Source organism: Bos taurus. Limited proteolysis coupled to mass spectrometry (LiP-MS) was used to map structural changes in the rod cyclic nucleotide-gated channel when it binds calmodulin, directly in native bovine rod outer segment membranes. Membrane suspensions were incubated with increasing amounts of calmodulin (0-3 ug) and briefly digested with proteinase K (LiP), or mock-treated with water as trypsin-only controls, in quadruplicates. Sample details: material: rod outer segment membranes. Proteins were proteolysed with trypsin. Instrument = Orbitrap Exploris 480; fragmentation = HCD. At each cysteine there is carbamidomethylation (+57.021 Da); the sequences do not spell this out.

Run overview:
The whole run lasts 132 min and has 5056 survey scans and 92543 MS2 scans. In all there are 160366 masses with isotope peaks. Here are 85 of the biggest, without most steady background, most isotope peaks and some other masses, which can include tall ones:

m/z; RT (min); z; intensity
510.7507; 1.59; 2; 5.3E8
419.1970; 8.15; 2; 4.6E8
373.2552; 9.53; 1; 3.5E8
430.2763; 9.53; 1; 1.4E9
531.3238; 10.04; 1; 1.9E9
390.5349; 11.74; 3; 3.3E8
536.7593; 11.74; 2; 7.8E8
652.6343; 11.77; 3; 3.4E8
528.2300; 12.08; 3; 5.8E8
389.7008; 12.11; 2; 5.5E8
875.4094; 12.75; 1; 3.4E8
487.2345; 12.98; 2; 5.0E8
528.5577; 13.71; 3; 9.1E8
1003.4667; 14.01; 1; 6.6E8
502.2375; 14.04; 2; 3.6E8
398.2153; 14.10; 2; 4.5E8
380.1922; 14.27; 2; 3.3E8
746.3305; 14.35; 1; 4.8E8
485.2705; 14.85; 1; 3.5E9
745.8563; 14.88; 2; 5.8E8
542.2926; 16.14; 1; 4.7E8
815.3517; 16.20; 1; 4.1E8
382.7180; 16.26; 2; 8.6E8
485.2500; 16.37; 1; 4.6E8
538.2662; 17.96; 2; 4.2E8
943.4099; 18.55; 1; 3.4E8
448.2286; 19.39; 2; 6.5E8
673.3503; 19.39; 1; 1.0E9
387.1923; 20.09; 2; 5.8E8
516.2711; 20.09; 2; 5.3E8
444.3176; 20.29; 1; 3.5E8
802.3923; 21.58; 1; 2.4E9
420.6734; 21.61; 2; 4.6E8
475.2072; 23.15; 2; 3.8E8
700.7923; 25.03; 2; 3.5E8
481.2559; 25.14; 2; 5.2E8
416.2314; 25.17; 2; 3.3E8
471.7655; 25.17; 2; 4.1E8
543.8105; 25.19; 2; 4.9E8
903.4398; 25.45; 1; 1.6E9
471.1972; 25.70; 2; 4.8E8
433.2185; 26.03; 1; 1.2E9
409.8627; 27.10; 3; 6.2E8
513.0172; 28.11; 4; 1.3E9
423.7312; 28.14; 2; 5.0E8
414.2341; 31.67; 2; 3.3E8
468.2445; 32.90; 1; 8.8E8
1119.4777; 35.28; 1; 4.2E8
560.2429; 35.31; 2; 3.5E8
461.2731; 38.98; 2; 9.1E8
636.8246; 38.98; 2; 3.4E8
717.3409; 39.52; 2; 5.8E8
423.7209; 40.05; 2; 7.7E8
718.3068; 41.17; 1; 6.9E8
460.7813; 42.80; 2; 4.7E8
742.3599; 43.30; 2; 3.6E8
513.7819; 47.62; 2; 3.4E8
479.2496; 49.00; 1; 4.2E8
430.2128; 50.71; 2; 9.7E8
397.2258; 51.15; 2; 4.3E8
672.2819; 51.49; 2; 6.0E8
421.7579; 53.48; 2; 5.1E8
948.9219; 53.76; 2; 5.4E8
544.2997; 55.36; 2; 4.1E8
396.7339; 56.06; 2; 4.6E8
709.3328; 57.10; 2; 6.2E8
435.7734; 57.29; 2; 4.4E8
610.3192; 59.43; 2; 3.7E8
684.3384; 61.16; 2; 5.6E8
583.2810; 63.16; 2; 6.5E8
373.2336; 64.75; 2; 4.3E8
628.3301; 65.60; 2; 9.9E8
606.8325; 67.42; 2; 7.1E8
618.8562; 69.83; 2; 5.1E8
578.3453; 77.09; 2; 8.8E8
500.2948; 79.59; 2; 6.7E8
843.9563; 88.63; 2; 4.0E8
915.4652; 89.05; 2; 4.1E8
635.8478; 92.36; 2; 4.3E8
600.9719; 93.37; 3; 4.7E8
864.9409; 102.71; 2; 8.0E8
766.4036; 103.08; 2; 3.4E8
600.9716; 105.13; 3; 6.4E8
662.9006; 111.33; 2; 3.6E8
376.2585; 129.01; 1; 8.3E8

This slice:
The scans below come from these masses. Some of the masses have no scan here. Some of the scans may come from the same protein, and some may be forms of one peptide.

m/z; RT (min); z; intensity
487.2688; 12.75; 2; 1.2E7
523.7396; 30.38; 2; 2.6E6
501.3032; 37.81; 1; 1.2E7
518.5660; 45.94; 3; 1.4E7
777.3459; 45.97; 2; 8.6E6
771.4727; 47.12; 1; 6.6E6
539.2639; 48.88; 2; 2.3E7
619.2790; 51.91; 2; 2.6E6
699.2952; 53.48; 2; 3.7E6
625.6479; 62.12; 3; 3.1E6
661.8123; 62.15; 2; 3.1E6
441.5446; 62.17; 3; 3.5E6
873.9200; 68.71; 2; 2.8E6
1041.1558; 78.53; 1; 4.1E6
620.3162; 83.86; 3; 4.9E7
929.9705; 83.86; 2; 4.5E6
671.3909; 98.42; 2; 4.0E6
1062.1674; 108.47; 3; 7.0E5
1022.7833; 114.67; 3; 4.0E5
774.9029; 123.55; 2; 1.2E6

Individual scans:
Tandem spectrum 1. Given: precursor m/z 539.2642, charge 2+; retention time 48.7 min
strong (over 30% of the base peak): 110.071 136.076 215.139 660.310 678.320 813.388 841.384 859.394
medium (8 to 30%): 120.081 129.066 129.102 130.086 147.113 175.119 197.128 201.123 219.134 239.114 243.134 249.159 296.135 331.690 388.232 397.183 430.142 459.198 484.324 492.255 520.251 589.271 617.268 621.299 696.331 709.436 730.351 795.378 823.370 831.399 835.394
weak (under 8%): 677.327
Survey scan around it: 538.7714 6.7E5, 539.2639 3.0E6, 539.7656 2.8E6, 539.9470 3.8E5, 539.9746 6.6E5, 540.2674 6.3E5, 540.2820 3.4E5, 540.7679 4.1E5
Best match: ELSAHTGYLS, 80%
Source protein: G protein subunit beta 3 (GNB3, A0AAA9ST18), if the peptide is right
Interpreted peaks:
ion	m/z
Imm-H	110.071
Imm-Y	136.076
y2-H2O	201.123
a2	215.139
y2	219.134
int HT	239.114
b2	243.134
int SAH	296.135
int SAHT	397.183
int HTGY	459.198
b5-H2O	520.251
b6-H2O	621.299
y6	677.327
b7-H2O	678.320
b7	696.331
y7-H2O	730.351
a8	831.399
y8	835.394
b8-H2O	841.384
b8	859.394

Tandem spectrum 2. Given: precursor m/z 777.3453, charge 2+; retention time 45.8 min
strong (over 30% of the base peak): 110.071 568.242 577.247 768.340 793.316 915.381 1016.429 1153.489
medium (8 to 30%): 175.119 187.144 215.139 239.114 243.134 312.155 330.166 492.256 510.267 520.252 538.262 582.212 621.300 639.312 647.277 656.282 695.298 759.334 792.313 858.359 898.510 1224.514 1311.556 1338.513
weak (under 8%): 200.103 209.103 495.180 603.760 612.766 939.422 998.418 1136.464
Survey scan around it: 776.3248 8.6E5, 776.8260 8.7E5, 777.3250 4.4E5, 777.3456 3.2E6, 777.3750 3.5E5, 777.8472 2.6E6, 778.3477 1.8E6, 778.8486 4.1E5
Best match: ELSAHTGYLSCCR, 99%
Source protein: G protein subunit beta 3 (GNB3, A0AAA9ST18)
Interpreted peaks:
ion	m/z
Imm-H	110.071
y1	175.119
int AH	209.103
a2	215.139
int HT	239.114
b2	243.134
b3-H2O	312.155
b3	330.166
y3	495.180
a5	510.267
b5-H2O	520.252
b5	538.262
y9-H2O++	568.242
y9++	577.247
y4	582.212
y10-H2O++	603.760
y10++	612.766
b6-H2O	621.300
b6	639.312
y11-H2O++	647.277
y11++	656.282
y5	695.298
p-H2O++	768.340
y6	858.359
y7	915.381
y8-H2O	998.418
y8	1016.429
y9-NH3	1136.464
y9	1153.489
y10	1224.514
y11	1311.556

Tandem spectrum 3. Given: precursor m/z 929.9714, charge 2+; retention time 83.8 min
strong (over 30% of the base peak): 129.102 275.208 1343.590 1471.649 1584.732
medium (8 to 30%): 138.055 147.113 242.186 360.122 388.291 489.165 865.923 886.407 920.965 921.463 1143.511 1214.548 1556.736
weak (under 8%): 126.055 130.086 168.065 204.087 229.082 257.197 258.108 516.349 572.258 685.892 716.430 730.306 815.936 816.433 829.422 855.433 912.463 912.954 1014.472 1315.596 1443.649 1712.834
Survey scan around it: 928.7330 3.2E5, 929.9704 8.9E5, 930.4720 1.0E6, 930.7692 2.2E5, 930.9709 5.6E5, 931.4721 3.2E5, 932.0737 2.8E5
Best match: (ac)-GEMEQLRQEAEQLKK, 99%
Source protein: G protein subunit beta 3 (GNB3, A0AAA9ST18)
Interpreted peaks:
ion	m/z
y1-H2O	129.102
y1-NH3	130.086
y1	147.113
b2	229.082
int LK	242.186
y2-H2O	257.197
int EQ	258.108
y2	275.208
b3	360.122
y3	388.291
b4	489.165
y4	516.349
b9++	572.258
y11++	685.892
y6	716.430
b6	730.306
y13++	815.936
y13++ M+1	816.433
b7	886.407
p-H2O++	920.965
p-NH3++	921.463
b8	1014.472
b9	1143.511
b10	1214.548
a11	1315.596
b11	1343.590
a12	1443.649
b12	1471.649
a13	1556.736
b13	1584.732
b14	1712.834

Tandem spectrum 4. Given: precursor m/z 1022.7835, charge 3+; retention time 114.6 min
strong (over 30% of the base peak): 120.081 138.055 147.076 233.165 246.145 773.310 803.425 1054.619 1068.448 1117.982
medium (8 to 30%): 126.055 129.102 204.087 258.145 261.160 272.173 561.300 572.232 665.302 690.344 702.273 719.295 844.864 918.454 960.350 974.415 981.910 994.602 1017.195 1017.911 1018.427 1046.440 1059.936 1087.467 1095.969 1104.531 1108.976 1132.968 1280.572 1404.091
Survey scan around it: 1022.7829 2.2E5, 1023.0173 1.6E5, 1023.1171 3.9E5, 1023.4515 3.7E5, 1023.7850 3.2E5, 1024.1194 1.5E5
Best match: FLDDNNIVTSSGDTTCALWDIETGQQK plus a potassium ion in place of a proton (+37.956 Da), site not determined, 40%
Source protein: G protein subunit beta 3 (GNB3, A0AAA9ST18), if the peptide is right
Interpreted peaks:
ion	m/z
Imm-F	120.081
y1-H2O	129.102
a2	233.165
y2-NH3	258.145
b2	261.160
y5	561.300
y6	690.344
b6-NH3	702.273
b6	719.295
y7	803.425
y8	918.454
y17++	974.415
y18++	1017.911
y19-NH3++	1059.936
y19++	1068.448
y9	1104.531
y20-H2O++	1108.976
y20++	1117.982

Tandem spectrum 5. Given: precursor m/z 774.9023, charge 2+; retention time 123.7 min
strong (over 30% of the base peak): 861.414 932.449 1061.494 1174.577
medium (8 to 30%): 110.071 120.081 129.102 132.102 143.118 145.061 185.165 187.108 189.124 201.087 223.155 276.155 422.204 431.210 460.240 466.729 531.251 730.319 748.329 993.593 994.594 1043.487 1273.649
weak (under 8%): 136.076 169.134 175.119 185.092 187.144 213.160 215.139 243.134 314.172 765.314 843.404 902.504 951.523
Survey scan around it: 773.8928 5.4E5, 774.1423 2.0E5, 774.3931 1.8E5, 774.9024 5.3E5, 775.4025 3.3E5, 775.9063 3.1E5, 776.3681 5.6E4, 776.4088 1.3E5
Best match: KACADTTLAELVSGL, 99%
Source protein: G protein subunit beta 3 (GNB3, A0AAA9ST18)
Interpreted peaks:
ion	m/z
y1	132.102
int SG	145.061
int LV-CO	185.165
int VS	187.108
int TL-CO	187.144
y2	189.124
int AE	201.087
int LV	213.160
int TL	215.139
int EL	243.134
y3	276.155
int LAE	314.172
b8-H2O++	422.204
b4	431.210
b9++	466.729
b10++	531.251
b7-H2O	730.319
b7	748.329
b8-H2O	843.404
b8	861.414
b9	932.449
b10-H2O	1043.487
b10	1061.494
b11	1174.577
b12	1273.649

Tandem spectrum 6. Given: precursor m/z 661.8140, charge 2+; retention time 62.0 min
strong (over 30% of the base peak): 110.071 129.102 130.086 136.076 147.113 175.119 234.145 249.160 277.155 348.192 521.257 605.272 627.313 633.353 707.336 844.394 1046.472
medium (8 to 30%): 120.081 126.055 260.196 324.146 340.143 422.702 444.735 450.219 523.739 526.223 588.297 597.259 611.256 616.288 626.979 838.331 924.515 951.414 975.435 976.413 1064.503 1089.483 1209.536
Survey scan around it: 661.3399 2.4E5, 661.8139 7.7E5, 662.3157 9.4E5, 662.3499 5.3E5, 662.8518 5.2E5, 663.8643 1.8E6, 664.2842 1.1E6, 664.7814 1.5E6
Best match: IYAMHWATDSK, 99%
Source protein: G protein subunit beta 3 (GNB3, A0AAA9ST18)
Interpreted peaks:
ion	m/z
Imm-H	110.071
y1-H2O	129.102
y1-NH3	130.086
Imm-Y	136.076
y1	147.113
y2	234.145
a2	249.160
b2	277.155
int HW	324.146
int AMH	340.143
b3	348.192
y7++	422.702
y4	450.219
y5	521.257
y9++	523.739
int AMHW	526.223
a5	588.297
y10++	605.272
b5	616.288
y6	707.336
y7	844.394
y8	975.435
y9	1046.472
b9	1089.483
y10	1209.536

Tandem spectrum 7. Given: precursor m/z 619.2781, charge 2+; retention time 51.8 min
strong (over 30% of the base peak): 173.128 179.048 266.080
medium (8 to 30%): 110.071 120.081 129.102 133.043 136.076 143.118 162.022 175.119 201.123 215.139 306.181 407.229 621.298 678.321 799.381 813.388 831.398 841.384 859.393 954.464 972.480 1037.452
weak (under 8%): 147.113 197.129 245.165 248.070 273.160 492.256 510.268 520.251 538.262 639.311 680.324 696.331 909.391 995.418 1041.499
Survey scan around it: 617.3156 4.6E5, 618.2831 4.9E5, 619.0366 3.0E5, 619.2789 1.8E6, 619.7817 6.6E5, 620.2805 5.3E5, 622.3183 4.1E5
Relative to scan 2, this peptide measures about 316.13 Da lighter. Shared peaks include that scan's b5 and b6. Moved by the same mass: scan 2's y3 to 179.048 (y1 here), y4 to 266.080 (y2 here), y11 to 995.418 (y9 here).
Best match: ELSAHTGYLSC, 99%
Source protein: G protein subunit beta 3 (GNB3, A0AAA9ST18)
Interpreted peaks:
ion	m/z
Imm-H	110.071
Imm-C(cam)	133.043
Imm-Y	136.076
int LS-CO	173.128
y1	179.048
int LS	201.123
a2	215.139
y2-H2O	248.070
y2	266.080
a5	510.268
b5-H2O	520.251
b5	538.262
b6-H2O	621.298
b6	639.311
b7-H2O	678.321
b7	696.331
a8	831.398
b8-H2O	841.384
b8	859.393
b9-H2O	954.464
b9	972.480
y9	995.418
b10-H2O	1041.499

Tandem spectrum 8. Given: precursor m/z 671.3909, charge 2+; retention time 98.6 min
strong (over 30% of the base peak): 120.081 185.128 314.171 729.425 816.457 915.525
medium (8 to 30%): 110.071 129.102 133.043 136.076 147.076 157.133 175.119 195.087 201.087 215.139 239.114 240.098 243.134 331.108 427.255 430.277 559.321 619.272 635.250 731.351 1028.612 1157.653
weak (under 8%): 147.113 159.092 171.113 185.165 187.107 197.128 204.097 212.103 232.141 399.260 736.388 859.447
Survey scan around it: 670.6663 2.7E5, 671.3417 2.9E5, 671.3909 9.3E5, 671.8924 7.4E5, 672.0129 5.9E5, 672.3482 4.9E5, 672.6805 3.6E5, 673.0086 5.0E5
Best match: LAELVSGLEVVGR, 99%
Source protein: G protein subunit beta 3 (GNB3, A0AAA9ST18)
Interpreted peaks:
ion	m/z
a2	157.133
int GL	171.113
y1	175.119
b2	185.128
int VS	187.107
int AE	201.087
int EL-CO	215.139
y2	232.141
int EL	243.134
b3	314.171
a4	399.260
b4	427.255
y4	430.277
y5	559.321
y7	729.425
y8	816.457
y9	915.525
y10	1028.612
y11	1157.653

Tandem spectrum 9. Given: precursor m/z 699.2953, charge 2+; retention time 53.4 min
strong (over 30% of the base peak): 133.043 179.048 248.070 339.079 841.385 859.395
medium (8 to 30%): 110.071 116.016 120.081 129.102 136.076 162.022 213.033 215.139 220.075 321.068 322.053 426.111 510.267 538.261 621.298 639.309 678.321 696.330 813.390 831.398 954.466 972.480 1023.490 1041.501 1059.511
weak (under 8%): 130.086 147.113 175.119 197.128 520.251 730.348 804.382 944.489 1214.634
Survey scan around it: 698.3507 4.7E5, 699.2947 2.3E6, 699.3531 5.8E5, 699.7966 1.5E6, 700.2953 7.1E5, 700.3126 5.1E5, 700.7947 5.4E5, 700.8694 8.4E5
Relative to scan 2, this peptide measures about 156.10 Da lighter. The peaks in common include that scan's b5 and b6. Moved by the same mass: that scan's y3 to 339.079 (y2 here), y4 to 426.111 (y3 here).
Best match: ELSAHTGYLSCC, 99%
Source protein: G protein subunit beta 3 (GNB3, A0AAA9ST18)
Interpreted peaks:
ion	m/z
Imm-H	110.071
Imm-C(cam)	133.043
Imm-Y	136.076
y1	179.048
a2	215.139
int SC-CO	220.075
int SC	248.070
y2-H2O	321.068
y2	339.079
y3	426.111
a5	510.267
b5-H2O	520.251
b5	538.261
b6-H2O	621.298
b6	639.309
b7-H2O	678.321
b7	696.330
a8	831.398
b8-H2O	841.385
b8	859.395
a9	944.489
b9-H2O	954.466
b9	972.480
b10-H2O	1041.501
b10	1059.511

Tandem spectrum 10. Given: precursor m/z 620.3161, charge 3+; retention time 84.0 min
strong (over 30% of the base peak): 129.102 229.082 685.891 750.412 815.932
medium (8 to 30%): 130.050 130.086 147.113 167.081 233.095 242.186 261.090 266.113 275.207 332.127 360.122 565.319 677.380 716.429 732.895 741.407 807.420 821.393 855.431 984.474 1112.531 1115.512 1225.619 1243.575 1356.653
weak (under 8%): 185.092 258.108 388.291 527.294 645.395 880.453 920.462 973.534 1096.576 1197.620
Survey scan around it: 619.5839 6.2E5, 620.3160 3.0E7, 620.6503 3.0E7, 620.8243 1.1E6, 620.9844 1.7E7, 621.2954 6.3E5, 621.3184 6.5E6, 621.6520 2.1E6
The same neutral mass as scan 3, in a different charge state and at about the same time. Recurring here: scan 3's b2, b3, y1, y2, y3, y6, y11++ and y13++.
Best match: (ac)-GEMEQLRQEAEQLKK, 99%
Source protein: G protein subunit beta 3 (GNB3, A0AAA9ST18)
Interpreted peaks:
ion	m/z
y1-H2O	129.102
y1-NH3	130.086
y1	147.113
b2	229.082
int EM-CO	233.095
int LK	242.186
int EQ	258.108
int EM	261.090
y2	275.207
a3	332.127
b3	360.122
y3	388.291
int EQLR	527.294
y9++	565.319
y5	645.395
y11-NH3++	677.380
y11++	685.891
y6	716.429
y12-H2O++	741.407
y12++	750.412
y13-NH3++	807.420
y13++	815.932
y14++	880.453
y8	973.534

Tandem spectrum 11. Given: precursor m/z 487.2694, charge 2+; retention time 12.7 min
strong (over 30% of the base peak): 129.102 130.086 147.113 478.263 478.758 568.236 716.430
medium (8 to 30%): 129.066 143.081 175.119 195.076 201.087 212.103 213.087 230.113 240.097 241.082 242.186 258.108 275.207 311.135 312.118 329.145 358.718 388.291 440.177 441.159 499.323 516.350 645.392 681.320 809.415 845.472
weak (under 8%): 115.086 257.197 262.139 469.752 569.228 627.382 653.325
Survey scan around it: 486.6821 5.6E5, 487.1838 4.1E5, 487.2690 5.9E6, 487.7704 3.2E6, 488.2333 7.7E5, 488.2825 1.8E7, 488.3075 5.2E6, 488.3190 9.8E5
Compared with scan 10, this peptide measures about 885.40 Da lighter. Shared peaks include scan 10's y1, y2, y3, y5 and y6.
Best match: QEAEQLKK, 99%
Source protein: G protein subunit beta 3 (GNB3, A0AAA9ST18)
Interpreted peaks:
ion	m/z
y1-H2O	129.102
y1-NH3	130.086
y1	147.113
int EA	201.087
a2	230.113
b2-H2O	240.097
b2-NH3	241.082
int LK	242.186
y2-H2O	257.197
b2	258.108
y2	275.207
b3-H2O	311.135
b3-NH3	312.118
b3	329.145
y6++	358.718
y3	388.291
b4-H2O	440.177
b4-NH3	441.159
p-H2O++	478.263
p-NH3++	478.758
y4-NH3	499.323
y4	516.350
b5-H2O	568.236
y5-H2O	627.382
y5	645.392
b6-H2O	681.320
y6	716.430
b7-H2O	809.415
y7	845.472

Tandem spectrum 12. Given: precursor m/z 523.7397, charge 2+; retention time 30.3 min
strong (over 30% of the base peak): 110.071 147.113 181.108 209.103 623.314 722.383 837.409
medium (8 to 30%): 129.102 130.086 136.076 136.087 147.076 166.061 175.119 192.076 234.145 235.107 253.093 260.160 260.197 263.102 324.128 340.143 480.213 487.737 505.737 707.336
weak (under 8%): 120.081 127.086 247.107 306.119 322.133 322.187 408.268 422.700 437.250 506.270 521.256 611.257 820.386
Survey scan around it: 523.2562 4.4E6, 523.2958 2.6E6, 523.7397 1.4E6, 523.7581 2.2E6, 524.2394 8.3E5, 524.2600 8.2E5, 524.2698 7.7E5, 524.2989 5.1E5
Against scan 6, the neutral mass is about 276.15 Da lighter. Shared peaks include scan 6's y1, y2, y5, y6 and y7++. Shifted by that mass: that scan's b5 to 340.143 (b3 here).
Best match: AMHWATDSK, 99%
Source protein: G protein subunit beta 3 (GNB3, A0AAA9ST18)
Interpreted peaks:
ion	m/z
Imm-H	110.071
y1-H2O	129.102
y1-NH3	130.086
y1	147.113
y2	234.145
b3-H2O	322.133
b3	340.143
y7++	422.700
y5	521.256
y6	707.336

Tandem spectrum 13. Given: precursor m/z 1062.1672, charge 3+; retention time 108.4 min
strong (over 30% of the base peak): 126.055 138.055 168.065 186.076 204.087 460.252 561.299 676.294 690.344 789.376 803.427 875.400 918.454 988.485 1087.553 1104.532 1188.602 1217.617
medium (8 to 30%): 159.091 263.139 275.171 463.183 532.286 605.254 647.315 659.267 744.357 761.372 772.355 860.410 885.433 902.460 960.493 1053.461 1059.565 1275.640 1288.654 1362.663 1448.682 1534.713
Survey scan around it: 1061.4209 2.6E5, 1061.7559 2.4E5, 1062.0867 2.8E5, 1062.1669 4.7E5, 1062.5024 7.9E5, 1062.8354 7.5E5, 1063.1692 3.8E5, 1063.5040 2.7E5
Best match: RFLDDNNIVTSSGDTTCALWDIETGQQK, 99%
Source protein: G protein subunit beta 3 (GNB3, A0AAA9ST18)
Interpreted peaks:
ion	m/z
Imm-W	159.091
y2	275.171
y4	460.252
b4	532.286
y5	561.299
b5	647.315
y6	690.344
y7	803.427
b7	875.400
y8	918.454
a8	960.493
b8	988.485
a9	1059.565
b9	1087.553
y9	1104.532
b10	1188.602
y10	1217.617
b11	1275.640
y11	1288.654
b12	1362.663
y12	1448.682
b14	1534.713

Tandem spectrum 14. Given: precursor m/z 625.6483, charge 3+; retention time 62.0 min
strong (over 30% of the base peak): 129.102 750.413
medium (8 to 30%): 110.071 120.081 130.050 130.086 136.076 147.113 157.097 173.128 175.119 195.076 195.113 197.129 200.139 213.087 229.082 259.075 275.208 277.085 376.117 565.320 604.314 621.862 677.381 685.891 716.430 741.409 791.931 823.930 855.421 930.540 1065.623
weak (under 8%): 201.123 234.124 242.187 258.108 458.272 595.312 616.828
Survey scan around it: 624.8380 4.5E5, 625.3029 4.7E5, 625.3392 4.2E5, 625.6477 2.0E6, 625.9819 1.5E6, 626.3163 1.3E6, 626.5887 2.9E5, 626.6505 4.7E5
Against scan 3, this peptide measures about 15.99 Da heavier. The peaks in common include scan 3's b2, y1, y2, y6 and y11++. Moved by the same mass, divided by the ion's charge: that scan's b3 to 376.117, y13++ to 823.930.
Best match: (ac)-GEM(ox)EQLRQEAEQLKK, 99%
Source protein: G protein subunit beta 3 (GNB3, A0AAA9ST18)
Interpreted peaks:
ion	m/z
y1-H2O	129.102
y1-NH3	130.086
y1	147.113
b2	229.082
y2	275.208
b3	376.117
y9++	565.320
p-CH4SO+++	604.314
y10++	621.862
y11-NH3++	677.381
y11++	685.891
y6	716.430
y12-H2O++	741.409
y12++	750.413
y13-CH4SO++	791.931
y13++	823.930

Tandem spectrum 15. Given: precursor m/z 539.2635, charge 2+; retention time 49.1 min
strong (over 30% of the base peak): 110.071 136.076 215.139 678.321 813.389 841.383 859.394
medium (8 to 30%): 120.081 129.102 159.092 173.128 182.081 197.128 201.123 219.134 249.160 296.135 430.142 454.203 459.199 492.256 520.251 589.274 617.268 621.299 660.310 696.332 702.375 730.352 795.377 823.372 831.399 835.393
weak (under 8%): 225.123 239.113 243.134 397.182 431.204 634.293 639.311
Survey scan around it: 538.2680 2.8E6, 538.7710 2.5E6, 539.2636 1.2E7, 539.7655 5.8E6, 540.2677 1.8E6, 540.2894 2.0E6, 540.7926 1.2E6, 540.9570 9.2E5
Against scan 7, this peptide measures about 160.03 Da lighter. Recurring here: that scan's b6, b7 and b8. Shifted by that mass: that scan's y9 to 835.393 (y8 here).
Best match: ELSAHTGYLS, 80%
Source protein: G protein subunit beta 3 (GNB3, A0AAA9ST18), if the peptide is right
Interpreted peaks:
ion	m/z
Imm-H	110.071
Imm-Y	136.076
y2-H2O	201.123
a2	215.139
y2	219.134
b2-H2O	225.123
int HT	239.113
b2	243.134
int SAH	296.135
int SAHT	397.182
int HTGY	459.199
b5-H2O	520.251
b6-H2O	621.299
b6	639.311
b7-H2O	678.321
b7	696.332
y7-H2O	730.352
a8	831.399
y8	835.393
b8-H2O	841.383
b8	859.394

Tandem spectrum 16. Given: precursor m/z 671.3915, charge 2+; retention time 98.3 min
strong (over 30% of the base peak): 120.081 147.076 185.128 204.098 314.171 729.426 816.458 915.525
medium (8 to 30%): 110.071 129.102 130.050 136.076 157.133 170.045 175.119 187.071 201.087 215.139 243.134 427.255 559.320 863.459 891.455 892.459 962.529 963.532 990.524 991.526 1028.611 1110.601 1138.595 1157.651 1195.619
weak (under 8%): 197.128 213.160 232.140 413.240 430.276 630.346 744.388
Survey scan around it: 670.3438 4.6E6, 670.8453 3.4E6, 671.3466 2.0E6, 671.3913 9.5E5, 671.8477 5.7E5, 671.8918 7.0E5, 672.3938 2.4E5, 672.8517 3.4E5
The same precursor as scan 8 and at about the same time. Shared peaks include scan 8's y2, y4, y5, y7, y8, y9, y10 and y11.
Best match: LAELVSGLEVVGR, 99%
Source protein: G protein subunit beta 3 (GNB3, A0AAA9ST18)
Interpreted peaks:
ion	m/z
a2	157.133
y1	175.119
b2	185.128
int AE	201.087
int LV	213.160
int EL-CO	215.139
y2	232.140
int EL	243.134
b3	314.171
int AELV	413.240
b4	427.255
y4	430.276
y5	559.320
y7	729.426
y8	816.458
y9	915.525
y10	1028.611
y11	1157.651

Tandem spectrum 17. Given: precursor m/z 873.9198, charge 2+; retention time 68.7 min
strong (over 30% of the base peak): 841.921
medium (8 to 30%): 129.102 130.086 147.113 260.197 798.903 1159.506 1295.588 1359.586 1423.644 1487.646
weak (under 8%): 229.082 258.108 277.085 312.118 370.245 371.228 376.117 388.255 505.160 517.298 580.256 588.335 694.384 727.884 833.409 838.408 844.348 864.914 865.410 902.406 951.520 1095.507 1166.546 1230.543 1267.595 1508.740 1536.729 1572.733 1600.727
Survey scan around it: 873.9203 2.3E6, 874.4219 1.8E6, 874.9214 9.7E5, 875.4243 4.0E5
Against scan 14, the neutral mass is about 128.10 Da lighter. The peaks in common include scan 14's b2, b3 and y1. Moved by the same mass: scan 14's y6 to 588.335 (y5 here).
Best match: (ac)-GEM(ox)EQLRQEAEQLK, 99%
Source protein: G protein subunit beta 3 (GNB3, A0AAA9ST18)
Interpreted peaks:
ion	m/z
y1-H2O	129.102
y1-NH3	130.086
y1	147.113
b2	229.082
int EQ	258.108
y2	260.197
int EM(ox)	277.085
b3-CH4SO	312.118
y3-H2O	370.245
y3-NH3	371.228
b3	376.117
y3	388.255
b4	505.160
y4	517.298
b9++	580.256
y5	588.335
b7-CH4SO	838.408
p-CH4SO++	841.921
p-H2O++	864.914
p-NH3++	865.410
b7	902.406
b9-CH4SO	1095.507
b9	1159.506
b10-CH4SO	1166.546
b10	1230.543
b11-CH4SO	1295.588
b11	1359.586
b12-CH4SO	1423.644
b12	1487.646
b13-CH4SO	1536.729
a13	1572.733
b13	1600.727

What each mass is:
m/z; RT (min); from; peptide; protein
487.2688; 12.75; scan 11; QEAEQLKK; GNB3
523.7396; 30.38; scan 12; AMHWATDSK; GNB3
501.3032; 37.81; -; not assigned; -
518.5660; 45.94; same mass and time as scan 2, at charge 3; ELSAHTGYLSCCR; GNB3
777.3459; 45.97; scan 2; ELSAHTGYLSCCR; GNB3
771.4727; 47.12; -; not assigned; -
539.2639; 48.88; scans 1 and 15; ELSAHTGYLS (uncertain); GNB3, if the peptide is right
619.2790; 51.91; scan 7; ELSAHTGYLSC; GNB3
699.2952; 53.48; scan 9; ELSAHTGYLSCC; GNB3
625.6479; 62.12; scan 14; (ac)-GEM(ox)EQLRQEAEQLKK; GNB3
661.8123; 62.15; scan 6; IYAMHWATDSK; GNB3
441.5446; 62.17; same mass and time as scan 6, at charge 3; IYAMHWATDSK; GNB3
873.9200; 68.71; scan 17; (ac)-GEM(ox)EQLRQEAEQLK; GNB3
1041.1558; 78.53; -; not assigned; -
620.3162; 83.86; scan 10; (ac)-GEMEQLRQEAEQLKK; GNB3
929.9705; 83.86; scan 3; (ac)-GEMEQLRQEAEQLKK; GNB3
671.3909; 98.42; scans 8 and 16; LAELVSGLEVVGR; GNB3
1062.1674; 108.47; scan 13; RFLDDNNIVTSSGDTTCALWDIETGQQK; GNB3
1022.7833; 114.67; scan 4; FLDDNNIVTSSGDTTCALWDIETGQQK with a potassium ion in place of a proton (+37.956 Da); the site is not settled (only a guess); GNB3, if the peptide is right
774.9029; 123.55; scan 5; KACADTTLAELVSGL; GNB3

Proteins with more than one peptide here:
- Scans 2, 3, 5, 6, 7, 8, 9, 10, 11, 12, 13, 14, 16 and 17: 11 peptides of G protein subunit beta 3 (GNB3, A0AAA9ST18). These scans cover residues 29-43, 50-69, 85-95 and 165-204 of its 367 residues. Scans 1, 4 and 15 may belong here too.